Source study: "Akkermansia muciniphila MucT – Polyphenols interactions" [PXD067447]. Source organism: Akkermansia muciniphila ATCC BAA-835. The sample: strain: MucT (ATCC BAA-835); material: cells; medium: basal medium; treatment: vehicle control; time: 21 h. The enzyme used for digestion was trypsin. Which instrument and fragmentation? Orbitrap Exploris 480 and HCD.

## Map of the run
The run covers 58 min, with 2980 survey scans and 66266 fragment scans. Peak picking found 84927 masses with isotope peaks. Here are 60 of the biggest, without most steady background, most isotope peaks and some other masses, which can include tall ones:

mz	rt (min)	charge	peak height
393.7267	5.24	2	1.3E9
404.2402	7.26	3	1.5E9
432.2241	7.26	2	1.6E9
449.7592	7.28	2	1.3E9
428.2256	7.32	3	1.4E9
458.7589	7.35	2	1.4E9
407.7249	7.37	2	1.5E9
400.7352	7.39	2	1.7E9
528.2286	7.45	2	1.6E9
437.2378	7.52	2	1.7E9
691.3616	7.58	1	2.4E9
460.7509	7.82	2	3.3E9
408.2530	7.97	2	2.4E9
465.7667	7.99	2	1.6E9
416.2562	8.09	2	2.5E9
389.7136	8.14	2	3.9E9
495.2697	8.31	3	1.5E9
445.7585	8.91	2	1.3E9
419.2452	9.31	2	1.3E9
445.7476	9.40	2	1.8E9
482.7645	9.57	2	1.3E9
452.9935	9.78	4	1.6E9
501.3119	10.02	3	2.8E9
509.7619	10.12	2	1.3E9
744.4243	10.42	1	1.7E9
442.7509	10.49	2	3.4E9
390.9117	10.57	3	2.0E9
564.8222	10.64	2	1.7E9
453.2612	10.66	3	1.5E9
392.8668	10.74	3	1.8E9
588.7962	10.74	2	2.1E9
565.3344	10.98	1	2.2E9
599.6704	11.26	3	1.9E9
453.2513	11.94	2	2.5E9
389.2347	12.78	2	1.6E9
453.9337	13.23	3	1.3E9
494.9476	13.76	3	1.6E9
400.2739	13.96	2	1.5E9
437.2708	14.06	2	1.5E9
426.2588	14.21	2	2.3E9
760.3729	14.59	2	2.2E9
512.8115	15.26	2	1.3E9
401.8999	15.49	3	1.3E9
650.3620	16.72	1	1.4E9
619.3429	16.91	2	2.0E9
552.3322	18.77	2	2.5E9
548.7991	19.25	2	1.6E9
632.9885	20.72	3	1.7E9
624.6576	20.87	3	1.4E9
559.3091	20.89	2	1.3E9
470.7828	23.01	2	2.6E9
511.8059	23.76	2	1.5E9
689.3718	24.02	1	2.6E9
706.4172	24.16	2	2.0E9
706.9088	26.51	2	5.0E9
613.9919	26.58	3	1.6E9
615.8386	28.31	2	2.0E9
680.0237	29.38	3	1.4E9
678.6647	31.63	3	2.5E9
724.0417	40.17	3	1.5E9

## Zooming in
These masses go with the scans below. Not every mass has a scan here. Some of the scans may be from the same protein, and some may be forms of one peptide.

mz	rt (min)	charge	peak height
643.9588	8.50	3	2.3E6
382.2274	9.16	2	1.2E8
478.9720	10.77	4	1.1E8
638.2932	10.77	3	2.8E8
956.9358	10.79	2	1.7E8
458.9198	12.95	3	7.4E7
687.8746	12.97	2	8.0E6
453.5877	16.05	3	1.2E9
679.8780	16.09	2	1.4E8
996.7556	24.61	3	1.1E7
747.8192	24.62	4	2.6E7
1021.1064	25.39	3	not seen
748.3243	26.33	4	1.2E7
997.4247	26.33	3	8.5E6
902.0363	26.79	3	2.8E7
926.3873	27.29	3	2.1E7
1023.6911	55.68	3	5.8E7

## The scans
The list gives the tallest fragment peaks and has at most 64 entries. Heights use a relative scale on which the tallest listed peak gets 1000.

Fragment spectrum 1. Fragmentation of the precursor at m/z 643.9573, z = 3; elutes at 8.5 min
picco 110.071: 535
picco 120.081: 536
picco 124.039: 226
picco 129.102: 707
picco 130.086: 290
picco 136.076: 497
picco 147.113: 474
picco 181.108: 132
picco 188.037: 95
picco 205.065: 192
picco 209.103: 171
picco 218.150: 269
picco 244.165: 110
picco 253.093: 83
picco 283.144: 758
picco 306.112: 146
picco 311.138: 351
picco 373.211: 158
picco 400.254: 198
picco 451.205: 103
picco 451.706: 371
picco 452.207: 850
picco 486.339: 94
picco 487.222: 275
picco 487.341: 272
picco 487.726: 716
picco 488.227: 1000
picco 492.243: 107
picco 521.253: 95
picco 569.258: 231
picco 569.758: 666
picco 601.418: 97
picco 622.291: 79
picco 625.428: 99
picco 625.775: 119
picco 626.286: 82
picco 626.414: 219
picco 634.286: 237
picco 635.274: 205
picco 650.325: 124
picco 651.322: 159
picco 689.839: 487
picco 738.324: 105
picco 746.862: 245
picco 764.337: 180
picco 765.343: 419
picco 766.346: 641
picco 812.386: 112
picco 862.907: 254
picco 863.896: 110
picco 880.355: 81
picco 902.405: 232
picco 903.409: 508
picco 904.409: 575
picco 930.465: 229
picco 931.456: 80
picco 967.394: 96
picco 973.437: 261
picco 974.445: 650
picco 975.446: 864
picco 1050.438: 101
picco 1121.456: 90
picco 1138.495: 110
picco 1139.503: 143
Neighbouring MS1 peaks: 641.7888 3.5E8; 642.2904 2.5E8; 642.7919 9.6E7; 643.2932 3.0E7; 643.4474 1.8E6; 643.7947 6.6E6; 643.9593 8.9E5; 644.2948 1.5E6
Proposed sequence: GM[Oxidation]TMNPVDHPNGGGEGKSK as its M+1 isotope - strong, 90%
Source protein: Large ribosomal subunit protein uL2 (rplB, B2UMT7)
Assignments:
  129.102 y1-18
  110.071 H immonium
  689.839 y14^2
  147.113 y1
  130.086 y1-17
  862.907 y17^2
  746.862 y15^2
  930.465 y10
  205.065 b2
  306.112 b3
  812.386 y16^2
  622.291 p-64^3

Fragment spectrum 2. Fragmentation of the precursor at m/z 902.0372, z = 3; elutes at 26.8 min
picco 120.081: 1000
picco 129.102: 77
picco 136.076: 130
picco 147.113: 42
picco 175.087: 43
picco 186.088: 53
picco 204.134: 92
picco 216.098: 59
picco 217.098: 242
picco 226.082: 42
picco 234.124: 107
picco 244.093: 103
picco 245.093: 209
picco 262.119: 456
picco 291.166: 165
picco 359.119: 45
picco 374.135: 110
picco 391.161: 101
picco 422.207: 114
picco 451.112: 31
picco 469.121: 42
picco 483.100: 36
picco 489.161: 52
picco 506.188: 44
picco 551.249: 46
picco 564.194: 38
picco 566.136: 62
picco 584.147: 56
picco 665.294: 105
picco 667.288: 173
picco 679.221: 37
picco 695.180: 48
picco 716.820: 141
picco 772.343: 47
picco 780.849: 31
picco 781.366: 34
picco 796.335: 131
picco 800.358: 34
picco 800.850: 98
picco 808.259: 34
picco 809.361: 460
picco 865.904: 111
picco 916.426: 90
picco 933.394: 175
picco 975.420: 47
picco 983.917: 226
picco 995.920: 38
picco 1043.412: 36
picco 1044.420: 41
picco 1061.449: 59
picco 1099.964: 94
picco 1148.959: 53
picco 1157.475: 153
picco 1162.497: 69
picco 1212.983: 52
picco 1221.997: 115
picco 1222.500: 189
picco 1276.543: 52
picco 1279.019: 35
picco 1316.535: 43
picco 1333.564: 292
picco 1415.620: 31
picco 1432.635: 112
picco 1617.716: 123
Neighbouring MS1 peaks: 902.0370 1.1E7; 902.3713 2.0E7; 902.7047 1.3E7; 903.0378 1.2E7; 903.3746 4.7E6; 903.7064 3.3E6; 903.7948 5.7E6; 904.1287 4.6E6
Proposed sequence: FNEDCYCT[Dehydrated]IGQVGNTQH[Oxidation]MNEMSGK - very weak, 20%; or FNEDCYCT[Dehydrated]IGQVGNTQHM[Oxidation]NEMSGK - very weak, 5%; or FNEDCYCTIGQVGNT[Dehydrated]QHM[Oxidation]NEMSGK - very weak, 5%
Same sequence; the site is what is uncertain.
Source protein: Large ribosomal subunit protein uL2 (rplB, B2UMT7), if the peptide is right
Assignments, assuming the first:
  120.081 F immonium
  262.119 b2
  245.093 b2-17
  1222.500 y22^2 isotope
  291.166 y3
  1157.475 y21^2
  796.335 y7
  136.076 Y immonium
  1221.997 y22^2
  422.207 y4
  374.135 b3-17
  234.124 a2
  665.294 y6
  244.093 NE internal
  391.161 b3
  1099.964 y20^2
  204.134 y2
  129.102 y1-18
  216.098 NT internal
  1148.959 y21-17^2
  186.088 GQ internal
  1212.983 y22-18^2
  489.161 b4-17
  551.249 y5
  359.119 NED internal
  506.188 b4
  226.082 NE-18 internal
  147.113 y1
  1279.019 y23^2

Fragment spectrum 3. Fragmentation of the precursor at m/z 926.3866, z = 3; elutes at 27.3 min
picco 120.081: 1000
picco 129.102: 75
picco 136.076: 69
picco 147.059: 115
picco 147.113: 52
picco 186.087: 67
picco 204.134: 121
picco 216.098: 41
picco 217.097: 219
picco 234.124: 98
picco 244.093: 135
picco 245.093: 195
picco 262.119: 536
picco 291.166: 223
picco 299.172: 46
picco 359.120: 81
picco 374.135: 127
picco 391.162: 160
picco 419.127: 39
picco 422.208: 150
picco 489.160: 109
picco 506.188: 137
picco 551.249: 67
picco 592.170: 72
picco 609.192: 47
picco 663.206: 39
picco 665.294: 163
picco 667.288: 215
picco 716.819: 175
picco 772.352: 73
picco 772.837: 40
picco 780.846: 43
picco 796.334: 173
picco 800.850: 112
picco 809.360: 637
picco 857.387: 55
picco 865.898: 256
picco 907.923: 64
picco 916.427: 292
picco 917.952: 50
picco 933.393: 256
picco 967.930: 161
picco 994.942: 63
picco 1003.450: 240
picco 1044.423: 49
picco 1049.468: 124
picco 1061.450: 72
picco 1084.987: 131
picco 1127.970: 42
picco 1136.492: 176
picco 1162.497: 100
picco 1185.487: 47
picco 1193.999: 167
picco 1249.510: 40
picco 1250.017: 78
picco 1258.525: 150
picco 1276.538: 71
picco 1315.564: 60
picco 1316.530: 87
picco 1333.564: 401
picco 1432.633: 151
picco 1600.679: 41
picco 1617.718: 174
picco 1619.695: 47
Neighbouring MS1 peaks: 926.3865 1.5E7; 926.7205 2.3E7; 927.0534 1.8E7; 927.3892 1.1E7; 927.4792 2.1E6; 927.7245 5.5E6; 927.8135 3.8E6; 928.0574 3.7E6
Proposed sequence: FNEDCYC[Propionamide]TIGQVGNTQHMNEMSGK - moderate, 75%
Source protein: Large ribosomal subunit protein uL2 (rplB, B2UMT7), if the peptide is right
Assignments:
  120.081 F immonium
  809.360 y15^2
  262.119 b2
  1333.564 y12
  916.427 y17^2
  865.898 y16^2
  933.393 y8
  1003.450 y18^2
  291.166 y3
  667.288 y12^2
  245.093 b2-17
  1136.492 y20^2
  716.819 y13^2
  1617.718 y15
  796.334 y7
  1193.999 y21^2
  665.294 y6
  391.162 b3
  1432.633 y13
  1258.525 y22^2
  422.208 y4
  506.188 b4
  244.093 NE internal
  1084.987 y19^2
  374.135 b3-17
  204.134 y2
  800.850 y15-17^2
  489.160 b4-17
  1162.497 y10
  234.124 a2
  1316.530 y12-17
  359.120 NED internal
  1250.017 y22-17^2
  129.102 y1-18
  592.170 b5-17
  1061.450 y9
  1276.538 y11
  136.076 Y immonium
  186.087 GQ internal
  551.249 y5
  994.942 y18-17^2
  857.387 y16-17^2
  147.113 y1
  1044.423 y9-17
  1185.487 y21-17^2
  609.192 b5
  299.172 IGQ internal
  780.846 y14^2
  1127.970 y20-17^2
  1600.679 y15-17
  216.098 NT internal
  1249.510 y22-18^2

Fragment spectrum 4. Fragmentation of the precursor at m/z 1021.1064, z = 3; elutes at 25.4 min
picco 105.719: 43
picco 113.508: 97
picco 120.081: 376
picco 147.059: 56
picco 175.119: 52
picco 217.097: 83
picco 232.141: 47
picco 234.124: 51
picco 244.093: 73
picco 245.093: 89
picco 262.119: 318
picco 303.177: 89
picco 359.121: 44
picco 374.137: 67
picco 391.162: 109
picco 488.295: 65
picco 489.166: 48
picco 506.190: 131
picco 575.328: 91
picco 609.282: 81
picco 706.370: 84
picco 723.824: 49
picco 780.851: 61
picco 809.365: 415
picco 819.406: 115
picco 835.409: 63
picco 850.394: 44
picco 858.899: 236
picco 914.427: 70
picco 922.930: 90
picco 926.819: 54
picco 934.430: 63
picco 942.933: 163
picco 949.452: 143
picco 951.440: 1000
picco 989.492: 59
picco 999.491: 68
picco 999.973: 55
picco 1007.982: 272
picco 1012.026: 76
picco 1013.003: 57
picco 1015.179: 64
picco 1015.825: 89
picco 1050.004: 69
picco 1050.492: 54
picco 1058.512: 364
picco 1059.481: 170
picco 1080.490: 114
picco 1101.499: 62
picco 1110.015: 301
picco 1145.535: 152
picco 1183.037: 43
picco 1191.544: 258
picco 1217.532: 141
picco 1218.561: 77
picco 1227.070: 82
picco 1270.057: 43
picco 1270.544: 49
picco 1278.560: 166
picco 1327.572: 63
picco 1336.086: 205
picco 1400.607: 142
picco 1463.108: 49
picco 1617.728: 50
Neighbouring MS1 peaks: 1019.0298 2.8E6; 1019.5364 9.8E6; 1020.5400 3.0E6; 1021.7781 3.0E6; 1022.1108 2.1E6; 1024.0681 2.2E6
Proposed sequence: FNEDC[Propionamide]YCTIGQVGNTQHMNEMSGKAGR - moderate, 75%
Source protein: Large ribosomal subunit protein uL2 (rplB, B2UMT7), if the peptide is right
Assignments:
  951.440 y18^2
  809.365 y15^2
  120.081 F immonium
  1058.512 y20^2
  262.119 b2
  1110.015 y21^2
  1007.982 y19^2
  1191.544 y22^2
  858.899 y16^2
  1336.086 y24^2
  1278.560 y23^2
  942.933 y18-17^2
  949.452 y9
  1400.607 y25^2
  506.190 b4
  1080.490 y10
  391.162 b3
  575.328 y6
  922.930 y17^2
  303.177 y3
  245.093 b2-17
  706.370 y7
  609.282 y11^2
  244.093 NE internal
  914.427 y17-17^2
  1050.004 y20-17^2
  374.137 b3-17
  488.295 y5
  835.409 y8
  1327.572 y24-17^2
  1101.499 y21-17^2
  780.851 y14^2
  175.119 y1
  234.124 a2
  1617.728 y15
  723.824 y13^2
  489.166 b4-17
  232.141 y2
  850.394 y16-17^2
  359.121 NED internal
  1183.037 y22-17^2
  1270.057 y23-17^2

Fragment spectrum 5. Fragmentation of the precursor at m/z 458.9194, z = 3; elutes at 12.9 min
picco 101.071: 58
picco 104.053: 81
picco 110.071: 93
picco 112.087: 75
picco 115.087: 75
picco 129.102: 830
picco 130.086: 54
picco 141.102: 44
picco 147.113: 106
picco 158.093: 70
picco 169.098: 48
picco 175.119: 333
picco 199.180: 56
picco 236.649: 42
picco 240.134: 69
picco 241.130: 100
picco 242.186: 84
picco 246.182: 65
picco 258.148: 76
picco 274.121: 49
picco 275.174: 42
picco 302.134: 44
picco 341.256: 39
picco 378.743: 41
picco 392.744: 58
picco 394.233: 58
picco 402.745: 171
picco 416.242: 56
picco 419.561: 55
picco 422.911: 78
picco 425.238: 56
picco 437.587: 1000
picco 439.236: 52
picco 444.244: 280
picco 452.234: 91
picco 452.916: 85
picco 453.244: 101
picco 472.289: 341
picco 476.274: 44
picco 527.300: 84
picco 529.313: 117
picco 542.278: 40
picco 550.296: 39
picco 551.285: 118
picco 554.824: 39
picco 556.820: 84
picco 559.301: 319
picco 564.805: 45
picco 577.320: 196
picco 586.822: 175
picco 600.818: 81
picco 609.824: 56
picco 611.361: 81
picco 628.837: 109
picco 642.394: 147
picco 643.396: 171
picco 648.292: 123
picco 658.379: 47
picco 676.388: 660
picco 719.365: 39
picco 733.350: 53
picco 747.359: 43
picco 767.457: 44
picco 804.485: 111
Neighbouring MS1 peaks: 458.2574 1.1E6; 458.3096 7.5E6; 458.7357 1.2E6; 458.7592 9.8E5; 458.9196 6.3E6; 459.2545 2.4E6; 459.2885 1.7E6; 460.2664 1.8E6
Proposed sequence: TRWM[Oxidation]GVRPTVR - very strong, 99%
Source protein: Large ribosomal subunit protein uL2 (rplB, B2UMT7)
Assignments:
  437.587 p-64^3
  472.289 y4
  175.119 y1
  559.301 y9^2
  648.292 b5
  551.285 b9^2
  628.837 y10-17^2
  453.244 p-17^3
  241.130 b2-17
  452.234 b7^2
  452.916 p-18^3
  527.300 y9-64^2
  104.053 M immonium
  600.818 b10^2
  611.361 y5-17
  112.087 R-17 immonium
  158.093 y1-17
  392.744 y7^2
  425.238 y10^3
  416.242 a3
  767.457 y7-17
  747.359 b6
  236.649 y4^2
  542.278 b9-18^2
  719.365 a6
  550.296 y9-18^2
Apparently also in the isolation window: LKVTSLEK (2+), giving y1 147.113, b2 242.186, b3 341.256, y4 476.274, y5 577.320, y6 676.388, y7 804.485

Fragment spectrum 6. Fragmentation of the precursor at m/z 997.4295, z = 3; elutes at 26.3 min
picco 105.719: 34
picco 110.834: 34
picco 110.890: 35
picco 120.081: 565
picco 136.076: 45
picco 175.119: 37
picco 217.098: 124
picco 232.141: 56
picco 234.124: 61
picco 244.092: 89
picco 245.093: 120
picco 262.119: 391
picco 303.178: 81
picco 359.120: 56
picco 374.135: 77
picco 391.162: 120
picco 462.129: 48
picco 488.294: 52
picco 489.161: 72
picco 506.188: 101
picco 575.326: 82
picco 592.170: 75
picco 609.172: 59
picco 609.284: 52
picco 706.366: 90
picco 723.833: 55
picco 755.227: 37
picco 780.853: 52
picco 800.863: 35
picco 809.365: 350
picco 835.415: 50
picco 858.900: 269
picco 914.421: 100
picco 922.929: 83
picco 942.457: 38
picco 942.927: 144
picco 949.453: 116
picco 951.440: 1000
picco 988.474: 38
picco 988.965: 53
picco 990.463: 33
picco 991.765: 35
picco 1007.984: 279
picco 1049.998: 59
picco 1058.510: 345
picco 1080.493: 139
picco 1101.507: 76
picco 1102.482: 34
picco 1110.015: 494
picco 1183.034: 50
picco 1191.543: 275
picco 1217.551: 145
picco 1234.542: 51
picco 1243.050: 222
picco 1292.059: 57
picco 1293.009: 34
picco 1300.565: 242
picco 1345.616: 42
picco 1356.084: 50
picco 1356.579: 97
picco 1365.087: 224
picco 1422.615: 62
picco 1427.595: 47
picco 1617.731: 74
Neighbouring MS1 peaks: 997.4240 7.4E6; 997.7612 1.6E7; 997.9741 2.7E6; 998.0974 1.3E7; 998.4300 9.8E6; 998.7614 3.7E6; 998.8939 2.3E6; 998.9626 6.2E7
Proposed sequence: FNEDCYCTIGQVGNTQHMNEMSGKAGR - very strong, 99%
Source protein: Large ribosomal subunit protein uL2 (rplB, B2UMT7)
Assignments:
  951.440 y18^2
  120.081 F immonium
  1110.015 y21^2
  262.119 b2
  809.365 y15^2
  1058.510 y20^2
  1007.984 y19^2
  1191.543 y22^2
  858.900 y16^2
  1300.565 y24^2
  1365.087 y25^2
  1243.050 y23^2
  1217.551 y11
  942.927 y18-17^2
  1080.493 y10
  245.093 b2-17
  391.162 b3
  949.453 y9
  506.188 b4
  914.421 y17-17^2
  1356.579 y25-17^2
  706.366 y7
  244.092 NE internal
  922.929 y17^2
  575.326 y6
  303.178 y3
  374.135 b3-17
  1101.507 y21-17^2
  592.170 b5-17
  1617.731 y15
  489.161 b4-17
  234.124 a2
  1049.998 y20-17^2
  232.141 y2
  359.120 NED internal
  723.833 y13^2
  609.284 y11^2
  488.294 y5
  780.853 y14^2
  1234.542 y23-17^2
  835.415 y8
  1356.084 y25-18^2
  1183.034 y22-17^2
  462.129 NEDC internal
  136.076 Y immonium
  1345.616 y12
  175.119 y1
  755.227 b6-17

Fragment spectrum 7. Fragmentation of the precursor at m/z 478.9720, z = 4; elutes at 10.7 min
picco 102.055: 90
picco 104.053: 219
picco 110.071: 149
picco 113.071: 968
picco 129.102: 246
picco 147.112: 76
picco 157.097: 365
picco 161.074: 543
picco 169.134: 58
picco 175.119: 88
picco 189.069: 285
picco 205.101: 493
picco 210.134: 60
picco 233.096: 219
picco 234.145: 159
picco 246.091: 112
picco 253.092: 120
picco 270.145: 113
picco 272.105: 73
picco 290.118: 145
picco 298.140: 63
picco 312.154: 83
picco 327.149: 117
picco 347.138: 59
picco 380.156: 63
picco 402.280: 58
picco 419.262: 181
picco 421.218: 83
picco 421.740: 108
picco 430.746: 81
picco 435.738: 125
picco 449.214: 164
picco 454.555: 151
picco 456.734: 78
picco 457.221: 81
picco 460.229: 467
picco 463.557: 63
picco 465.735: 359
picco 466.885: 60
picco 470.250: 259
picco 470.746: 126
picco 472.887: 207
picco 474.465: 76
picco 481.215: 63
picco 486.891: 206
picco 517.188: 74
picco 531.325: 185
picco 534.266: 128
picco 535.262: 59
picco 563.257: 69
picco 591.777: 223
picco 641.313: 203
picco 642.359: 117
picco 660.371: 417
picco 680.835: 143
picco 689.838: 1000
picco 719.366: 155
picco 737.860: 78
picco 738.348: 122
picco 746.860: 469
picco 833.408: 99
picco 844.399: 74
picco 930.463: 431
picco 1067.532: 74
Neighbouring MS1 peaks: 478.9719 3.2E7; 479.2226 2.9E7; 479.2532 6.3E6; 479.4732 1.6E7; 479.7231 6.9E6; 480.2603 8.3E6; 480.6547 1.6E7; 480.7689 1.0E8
Proposed sequence: GMTMNPVDHPNGGGEGKSK - very strong, 99%
Source protein: Large ribosomal subunit protein uL2 (rplB, B2UMT7)
Assignments:
  689.838 y14^2
  161.074 a2
  205.101 MT-28 internal
  746.860 y15^2
  460.229 y14^3
  930.463 y10
  465.735 y10^2
  189.069 b2
  129.102 y1-18
  591.777 y12^2
  104.053 M immonium
  233.096 MT internal
  641.313 y13^2
  419.262 y4
  449.214 PVDH internal
  234.145 y2
  719.366 y8
  110.071 H immonium
  290.118 b3
  680.835 y14-18^2
  534.266 y11^2
  738.348 y15-17^2
  253.092 DH internal
  246.091 MN internal
  833.408 y9
  102.055 E immonium
  312.154 PVD internal
  457.221 y10-17^2
  737.860 y15-18^2
  456.734 y10-18^2
  474.465 p-18^4
  147.112 y1
  517.188 b5-18
  1067.532 y11
  272.105 b3-18
  210.134 y4^2
  347.138 TMN internal

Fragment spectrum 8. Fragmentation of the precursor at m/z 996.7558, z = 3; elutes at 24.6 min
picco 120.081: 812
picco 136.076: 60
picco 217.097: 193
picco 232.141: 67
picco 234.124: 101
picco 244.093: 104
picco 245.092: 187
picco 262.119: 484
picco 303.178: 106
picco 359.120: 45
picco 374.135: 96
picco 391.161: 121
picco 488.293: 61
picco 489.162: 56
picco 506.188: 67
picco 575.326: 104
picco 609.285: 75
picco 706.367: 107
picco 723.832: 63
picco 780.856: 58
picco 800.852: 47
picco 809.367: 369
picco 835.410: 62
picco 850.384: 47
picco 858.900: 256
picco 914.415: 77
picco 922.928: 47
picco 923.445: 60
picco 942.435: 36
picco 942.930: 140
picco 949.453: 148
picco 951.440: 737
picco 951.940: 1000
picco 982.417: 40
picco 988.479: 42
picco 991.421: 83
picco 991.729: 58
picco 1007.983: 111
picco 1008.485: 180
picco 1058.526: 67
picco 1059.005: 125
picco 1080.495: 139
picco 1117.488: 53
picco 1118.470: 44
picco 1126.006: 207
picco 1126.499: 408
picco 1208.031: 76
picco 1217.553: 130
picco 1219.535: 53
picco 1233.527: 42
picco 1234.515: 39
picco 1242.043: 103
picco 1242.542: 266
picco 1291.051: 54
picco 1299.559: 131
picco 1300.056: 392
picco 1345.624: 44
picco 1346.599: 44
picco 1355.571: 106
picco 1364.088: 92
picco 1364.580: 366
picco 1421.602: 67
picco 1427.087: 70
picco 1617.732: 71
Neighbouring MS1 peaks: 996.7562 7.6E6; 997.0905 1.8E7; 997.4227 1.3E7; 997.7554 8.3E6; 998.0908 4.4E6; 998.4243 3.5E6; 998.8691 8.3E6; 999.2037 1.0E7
Proposed sequence: FNEDCYCT[Dehydrated]IGQVGNTQH[Oxidation]MNEMSGKAGR - very weak, 30%; or FNEDCYCT[Dehydrated]IGQVGNTQHM[Oxidation]NEMSGKAGR - very weak, 5%; or FNEDCYCTIGQVGNT[Dehydrated]QHM[Oxidation]NEMSGKAGR - very weak, 5%
Same sequence; the site is what is uncertain.
Source protein: Large ribosomal subunit protein uL2 (rplB, B2UMT7), if the peptide is right
Assignments, assuming the first:
  120.081 F immonium
  262.119 b2
  1300.056 y24^2 isotope
  1242.542 y23^2 isotope
  245.092 b2-17
  949.453 y9
  1080.495 y10
  1299.559 y24^2
  391.161 b3
  706.367 y7
  1355.571 y25-17^2
  303.178 y3
  575.326 y6
  1242.043 y23^2
  234.124 a2
  374.135 b3-17
  232.141 y2
  506.188 b4
  835.410 y8
  488.293 y5
  136.076 Y immonium
  489.162 b4-17
  1291.051 y24-17^2
  359.120 NED internal

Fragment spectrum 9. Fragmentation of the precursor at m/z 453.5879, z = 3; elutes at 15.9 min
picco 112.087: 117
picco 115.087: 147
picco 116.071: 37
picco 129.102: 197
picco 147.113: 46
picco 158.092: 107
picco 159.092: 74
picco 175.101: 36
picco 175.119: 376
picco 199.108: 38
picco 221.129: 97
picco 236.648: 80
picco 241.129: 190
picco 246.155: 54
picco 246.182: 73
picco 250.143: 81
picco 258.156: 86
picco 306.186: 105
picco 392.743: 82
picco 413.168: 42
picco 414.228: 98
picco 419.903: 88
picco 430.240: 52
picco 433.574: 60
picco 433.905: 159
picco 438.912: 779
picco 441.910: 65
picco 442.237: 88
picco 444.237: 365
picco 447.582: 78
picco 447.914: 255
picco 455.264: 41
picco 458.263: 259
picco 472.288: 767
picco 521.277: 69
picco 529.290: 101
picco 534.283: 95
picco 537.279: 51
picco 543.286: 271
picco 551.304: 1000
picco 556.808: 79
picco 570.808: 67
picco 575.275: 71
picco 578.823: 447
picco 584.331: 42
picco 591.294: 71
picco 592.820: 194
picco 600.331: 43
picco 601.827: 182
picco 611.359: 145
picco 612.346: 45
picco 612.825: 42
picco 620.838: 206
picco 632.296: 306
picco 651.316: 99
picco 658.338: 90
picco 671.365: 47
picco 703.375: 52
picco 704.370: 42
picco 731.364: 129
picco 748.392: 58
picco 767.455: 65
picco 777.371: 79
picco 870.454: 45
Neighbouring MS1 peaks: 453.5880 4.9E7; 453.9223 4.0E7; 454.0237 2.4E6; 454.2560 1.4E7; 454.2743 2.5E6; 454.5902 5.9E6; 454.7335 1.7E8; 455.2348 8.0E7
Relative to scan 5, the neutral mass is about 15.99 Da lighter. Recurring here: that scan's y1, y4, y4^2 and y7^2. Moved by the same mass, divided by the ion's charge: scan 5's b5 to 632.296, b6 to 731.364, b9^2 to 543.286, b10^2 to 592.820, y9^2 to 551.304.
Proposed sequence: TRWMGVRPTVR - very strong, 99%
Source protein: Large ribosomal subunit protein uL2 (rplB, B2UMT7)
Assignments:
  551.304 y9^2
  472.288 y4
  175.119 y1
  444.237 b3
  632.296 b5
  543.286 b9^2
  458.263 y8^2
  447.914 p-17^3
  620.838 y10-17^2
  592.820 b10^2
  241.129 b2-17
  611.359 y5-17
  731.364 b6
  112.087 R-17 immonium
  158.092 y1-17
  306.186 y5-17^2
  534.283 b9-18^2
  419.903 y10^3
  258.156 b2
  392.743 y7^2
  236.648 y4^2
  447.582 p-18^3
  159.092 W immonium
  575.275 b4
  767.455 y7-17
  703.375 a6
  455.264 y4-17
  199.108 PT internal

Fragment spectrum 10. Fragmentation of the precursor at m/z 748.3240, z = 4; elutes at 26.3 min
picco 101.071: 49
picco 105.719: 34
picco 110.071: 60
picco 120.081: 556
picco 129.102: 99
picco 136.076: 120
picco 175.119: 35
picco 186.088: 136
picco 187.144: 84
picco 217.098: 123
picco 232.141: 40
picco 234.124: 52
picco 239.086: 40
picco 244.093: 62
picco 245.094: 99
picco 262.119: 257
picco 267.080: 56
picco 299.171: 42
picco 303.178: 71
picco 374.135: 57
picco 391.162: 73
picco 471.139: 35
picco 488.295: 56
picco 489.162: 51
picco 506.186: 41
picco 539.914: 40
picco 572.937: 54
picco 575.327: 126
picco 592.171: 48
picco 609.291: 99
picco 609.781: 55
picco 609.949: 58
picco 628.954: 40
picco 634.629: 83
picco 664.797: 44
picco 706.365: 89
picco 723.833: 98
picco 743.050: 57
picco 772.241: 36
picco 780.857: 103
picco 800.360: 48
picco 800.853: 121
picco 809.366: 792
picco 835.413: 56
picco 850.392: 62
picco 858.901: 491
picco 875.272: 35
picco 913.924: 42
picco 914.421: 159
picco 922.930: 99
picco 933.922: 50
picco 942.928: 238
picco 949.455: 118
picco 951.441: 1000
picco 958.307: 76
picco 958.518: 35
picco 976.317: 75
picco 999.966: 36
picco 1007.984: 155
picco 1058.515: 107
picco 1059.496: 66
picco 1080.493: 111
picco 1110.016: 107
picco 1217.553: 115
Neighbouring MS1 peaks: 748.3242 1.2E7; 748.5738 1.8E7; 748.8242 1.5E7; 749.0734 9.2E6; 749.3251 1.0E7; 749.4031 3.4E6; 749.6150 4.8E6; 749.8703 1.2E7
The same neutral mass as scan 6, in a different charge state and at about the same time. Recurring here: scan 6's y14^2, y15^2, y16^2, y17^2, y18^2, y19^2, y20^2 and y21^2.
Proposed sequence: FNEDCYCTIGQVGNTQHMNEMSGKAGR - very strong, 99%
Source protein: Large ribosomal subunit protein uL2 (rplB, B2UMT7)
Assignments:
  951.441 y18^2
  809.366 y15^2
  120.081 F immonium
  858.901 y16^2
  262.119 b2
  942.928 y18-17^2
  914.421 y17-17^2
  1007.984 y19^2
  186.088 GQ internal
  575.327 y6
  800.853 y15-17^2
  136.076 Y immonium
  949.455 y9
  1217.553 y11
  1080.493 y10
  1058.515 y20^2
  1110.016 y21^2
  780.857 y14^2
  245.094 b2-17
  922.930 y17^2
  723.833 y13^2
  706.365 y7
  634.629 y18^3
  958.307 b8-18
  976.317 b8
  391.162 b3
  303.178 y3
  244.093 NE internal
  850.392 y16-17^2
  110.071 H immonium
  374.135 b3-17
  267.080 CY internal
  488.295 y5
  835.413 y8
  572.937 y16^3
  234.124 a2
  489.162 b4-17
  101.071 Q immonium
  800.360 y15-18^2
  592.171 b5-17
  664.797 y12-17^2
  913.924 y17-18^2
  299.171 IGQ internal
  506.186 b4
  232.141 y2
  239.086 CY-28 internal
  539.914 y15^3
  875.272 b7
  175.119 y1
  471.139 CYCT internal

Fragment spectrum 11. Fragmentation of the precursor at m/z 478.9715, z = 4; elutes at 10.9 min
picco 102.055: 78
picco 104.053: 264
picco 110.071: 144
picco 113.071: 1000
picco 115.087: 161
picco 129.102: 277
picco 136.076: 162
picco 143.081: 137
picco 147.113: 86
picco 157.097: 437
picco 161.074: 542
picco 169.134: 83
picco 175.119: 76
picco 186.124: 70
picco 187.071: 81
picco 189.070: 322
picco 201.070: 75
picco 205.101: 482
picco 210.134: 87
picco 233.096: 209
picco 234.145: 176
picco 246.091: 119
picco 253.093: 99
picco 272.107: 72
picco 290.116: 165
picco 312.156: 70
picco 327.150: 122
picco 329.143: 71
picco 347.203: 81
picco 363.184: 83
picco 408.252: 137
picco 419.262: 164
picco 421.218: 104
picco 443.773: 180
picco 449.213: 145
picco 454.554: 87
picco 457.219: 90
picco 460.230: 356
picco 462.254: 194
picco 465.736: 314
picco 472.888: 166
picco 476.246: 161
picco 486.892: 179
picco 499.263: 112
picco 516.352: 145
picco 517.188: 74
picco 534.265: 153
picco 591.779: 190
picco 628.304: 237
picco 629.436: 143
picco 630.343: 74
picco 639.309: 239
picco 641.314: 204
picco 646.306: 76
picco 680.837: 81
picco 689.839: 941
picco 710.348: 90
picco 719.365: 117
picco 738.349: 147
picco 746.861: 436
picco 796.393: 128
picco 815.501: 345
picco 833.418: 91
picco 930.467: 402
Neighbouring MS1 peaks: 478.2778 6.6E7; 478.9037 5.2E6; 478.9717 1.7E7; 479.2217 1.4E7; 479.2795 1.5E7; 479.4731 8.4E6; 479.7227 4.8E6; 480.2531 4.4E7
Same precursor as scan 7 and at about the same time. Shared peaks include scan 7's y10, y10^2, y11^2, y12^2, y13^2, y14^2, y14^3 and y15^2.
Proposed sequence: GMTMNPVDHPNGGGEGKSK - very strong, 99%
Source protein: Large ribosomal subunit protein uL2 (rplB, B2UMT7)
Assignments:
  689.839 y14^2
  161.074 a2
  205.101 MT-28 internal
  746.861 y15^2
  930.467 y10
  460.230 y14^3
  189.070 b2
  465.736 y10^2
  129.102 y1-18
  104.053 M immonium
  233.096 MT internal
  641.314 y13^2
  591.779 y12^2
  234.145 y2
  290.116 b3
  419.262 y4
  534.265 y11^2
  738.349 y15-17^2
  449.213 PVDH internal
  110.071 H immonium
  246.091 MN internal
  719.365 y8
  253.093 DH internal
  833.418 y9
  457.219 y10-17^2
  210.134 y4^2
  147.113 y1
  680.837 y14-18^2
  187.071 GE internal
  102.055 E immonium
  517.188 b5-18
  272.107 b3-18
  312.156 PVD internal
  186.124 GK internal
Apparently also in the isolation window: IRNDEPAYETAR (3+), giving y1 175.119, y3 347.203, y4 476.246, b4 499.263, b5 628.304, y5 639.309, y6 710.348, b7 796.393

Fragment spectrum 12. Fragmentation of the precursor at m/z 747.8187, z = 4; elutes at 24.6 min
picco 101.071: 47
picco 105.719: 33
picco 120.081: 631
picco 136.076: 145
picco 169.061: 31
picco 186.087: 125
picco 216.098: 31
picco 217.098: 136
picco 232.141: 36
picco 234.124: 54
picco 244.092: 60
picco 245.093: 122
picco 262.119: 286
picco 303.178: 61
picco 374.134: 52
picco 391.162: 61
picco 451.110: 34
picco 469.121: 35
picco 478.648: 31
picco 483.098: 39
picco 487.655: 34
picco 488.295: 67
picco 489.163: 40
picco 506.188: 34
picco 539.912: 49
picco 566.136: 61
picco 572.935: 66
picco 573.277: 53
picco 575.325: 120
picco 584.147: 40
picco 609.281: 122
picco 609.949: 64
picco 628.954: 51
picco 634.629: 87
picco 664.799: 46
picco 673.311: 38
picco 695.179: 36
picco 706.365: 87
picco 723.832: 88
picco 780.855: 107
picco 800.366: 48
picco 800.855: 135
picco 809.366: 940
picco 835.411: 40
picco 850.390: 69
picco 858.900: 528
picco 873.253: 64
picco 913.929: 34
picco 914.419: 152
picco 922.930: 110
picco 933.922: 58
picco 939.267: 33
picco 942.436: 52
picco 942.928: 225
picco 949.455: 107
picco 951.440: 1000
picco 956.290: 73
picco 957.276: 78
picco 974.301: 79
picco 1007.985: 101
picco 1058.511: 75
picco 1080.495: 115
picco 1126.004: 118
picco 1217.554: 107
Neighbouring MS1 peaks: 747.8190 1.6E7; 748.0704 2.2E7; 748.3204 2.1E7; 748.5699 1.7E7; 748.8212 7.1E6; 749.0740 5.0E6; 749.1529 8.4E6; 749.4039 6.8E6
Proposed sequence: FNEDCYCT[Dehydrated]IGQVGNTQH[Oxidation]MNEMSGKAGR - very weak, 15%; or FNEDCYCT[Dehydrated]IGQVGNTQHM[Oxidation]NEMSGKAGR - very weak, 10%; or FNEDCYCTIGQVGNT[Dehydrated]QHM[Oxidation]NEMSGKAGR - very weak, 10%
Same sequence; the site is what is uncertain.
Source protein: Large ribosomal subunit protein uL2 (rplB, B2UMT7), if the peptide is right
Assignments, assuming the first:
  120.081 F immonium
  262.119 b2
  136.076 Y immonium
  245.093 b2-17
  575.325 y6
  1080.495 y10
  949.455 y9
  706.365 y7
  488.295 y5
  303.178 y3
  391.162 b3
  234.124 a2
  374.134 b3-17
  101.071 Q immonium
  835.411 y8
  489.163 b4-17
  232.141 y2
  506.188 b4

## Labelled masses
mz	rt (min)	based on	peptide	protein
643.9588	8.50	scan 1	GM[Oxidation]TMNPVDHPNGGGEGKSK as its M+1 isotope	rplB
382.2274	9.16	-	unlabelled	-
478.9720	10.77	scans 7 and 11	GMTMNPVDHPNGGGEGKSK	rplB
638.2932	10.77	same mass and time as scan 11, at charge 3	GMTMNPVDHPNGGGEGKSK	rplB
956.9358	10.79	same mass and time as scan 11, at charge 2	GMTMNPVDHPNGGGEGKSK	rplB
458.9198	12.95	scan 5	TRWM[Oxidation]GVRPTVR	rplB
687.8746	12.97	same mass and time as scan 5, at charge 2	TRWM[Oxidation]GVRPTVR	rplB
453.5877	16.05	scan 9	TRWMGVRPTVR	rplB
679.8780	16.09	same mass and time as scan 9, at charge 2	TRWMGVRPTVR	rplB
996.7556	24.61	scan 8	FNEDCYCT[Dehydrated]IGQVGNTQH[Oxidation]MNEMSGKAGR (only a guess)	rplB, if the peptide is right
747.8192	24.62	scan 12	FNEDCYCT[Dehydrated]IGQVGNTQH[Oxidation]MNEMSGKAGR (only a guess)	rplB, if the peptide is right
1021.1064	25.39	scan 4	FNEDC[Propionamide]YCTIGQVGNTQHMNEMSGKAGR (uncertain)	rplB, if the peptide is right
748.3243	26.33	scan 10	FNEDCYCTIGQVGNTQHMNEMSGKAGR	rplB
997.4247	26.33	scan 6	FNEDCYCTIGQVGNTQHMNEMSGKAGR	rplB
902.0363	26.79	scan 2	FNEDCYCT[Dehydrated]IGQVGNTQH[Oxidation]MNEMSGK (only a guess)	rplB, if the peptide is right
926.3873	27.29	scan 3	FNEDCYC[Propionamide]TIGQVGNTQHMNEMSGK (uncertain)	rplB, if the peptide is right
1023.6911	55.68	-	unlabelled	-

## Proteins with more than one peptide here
- Scans 1, 5, 6, 7, 9, 10 and 11: 3 peptides of Large ribosomal subunit protein uL2 (rplB, B2UMT7). These scans cover residues 184-240 of its 278 residues. Scans 2, 3, 4, 8 and 12 may belong here too.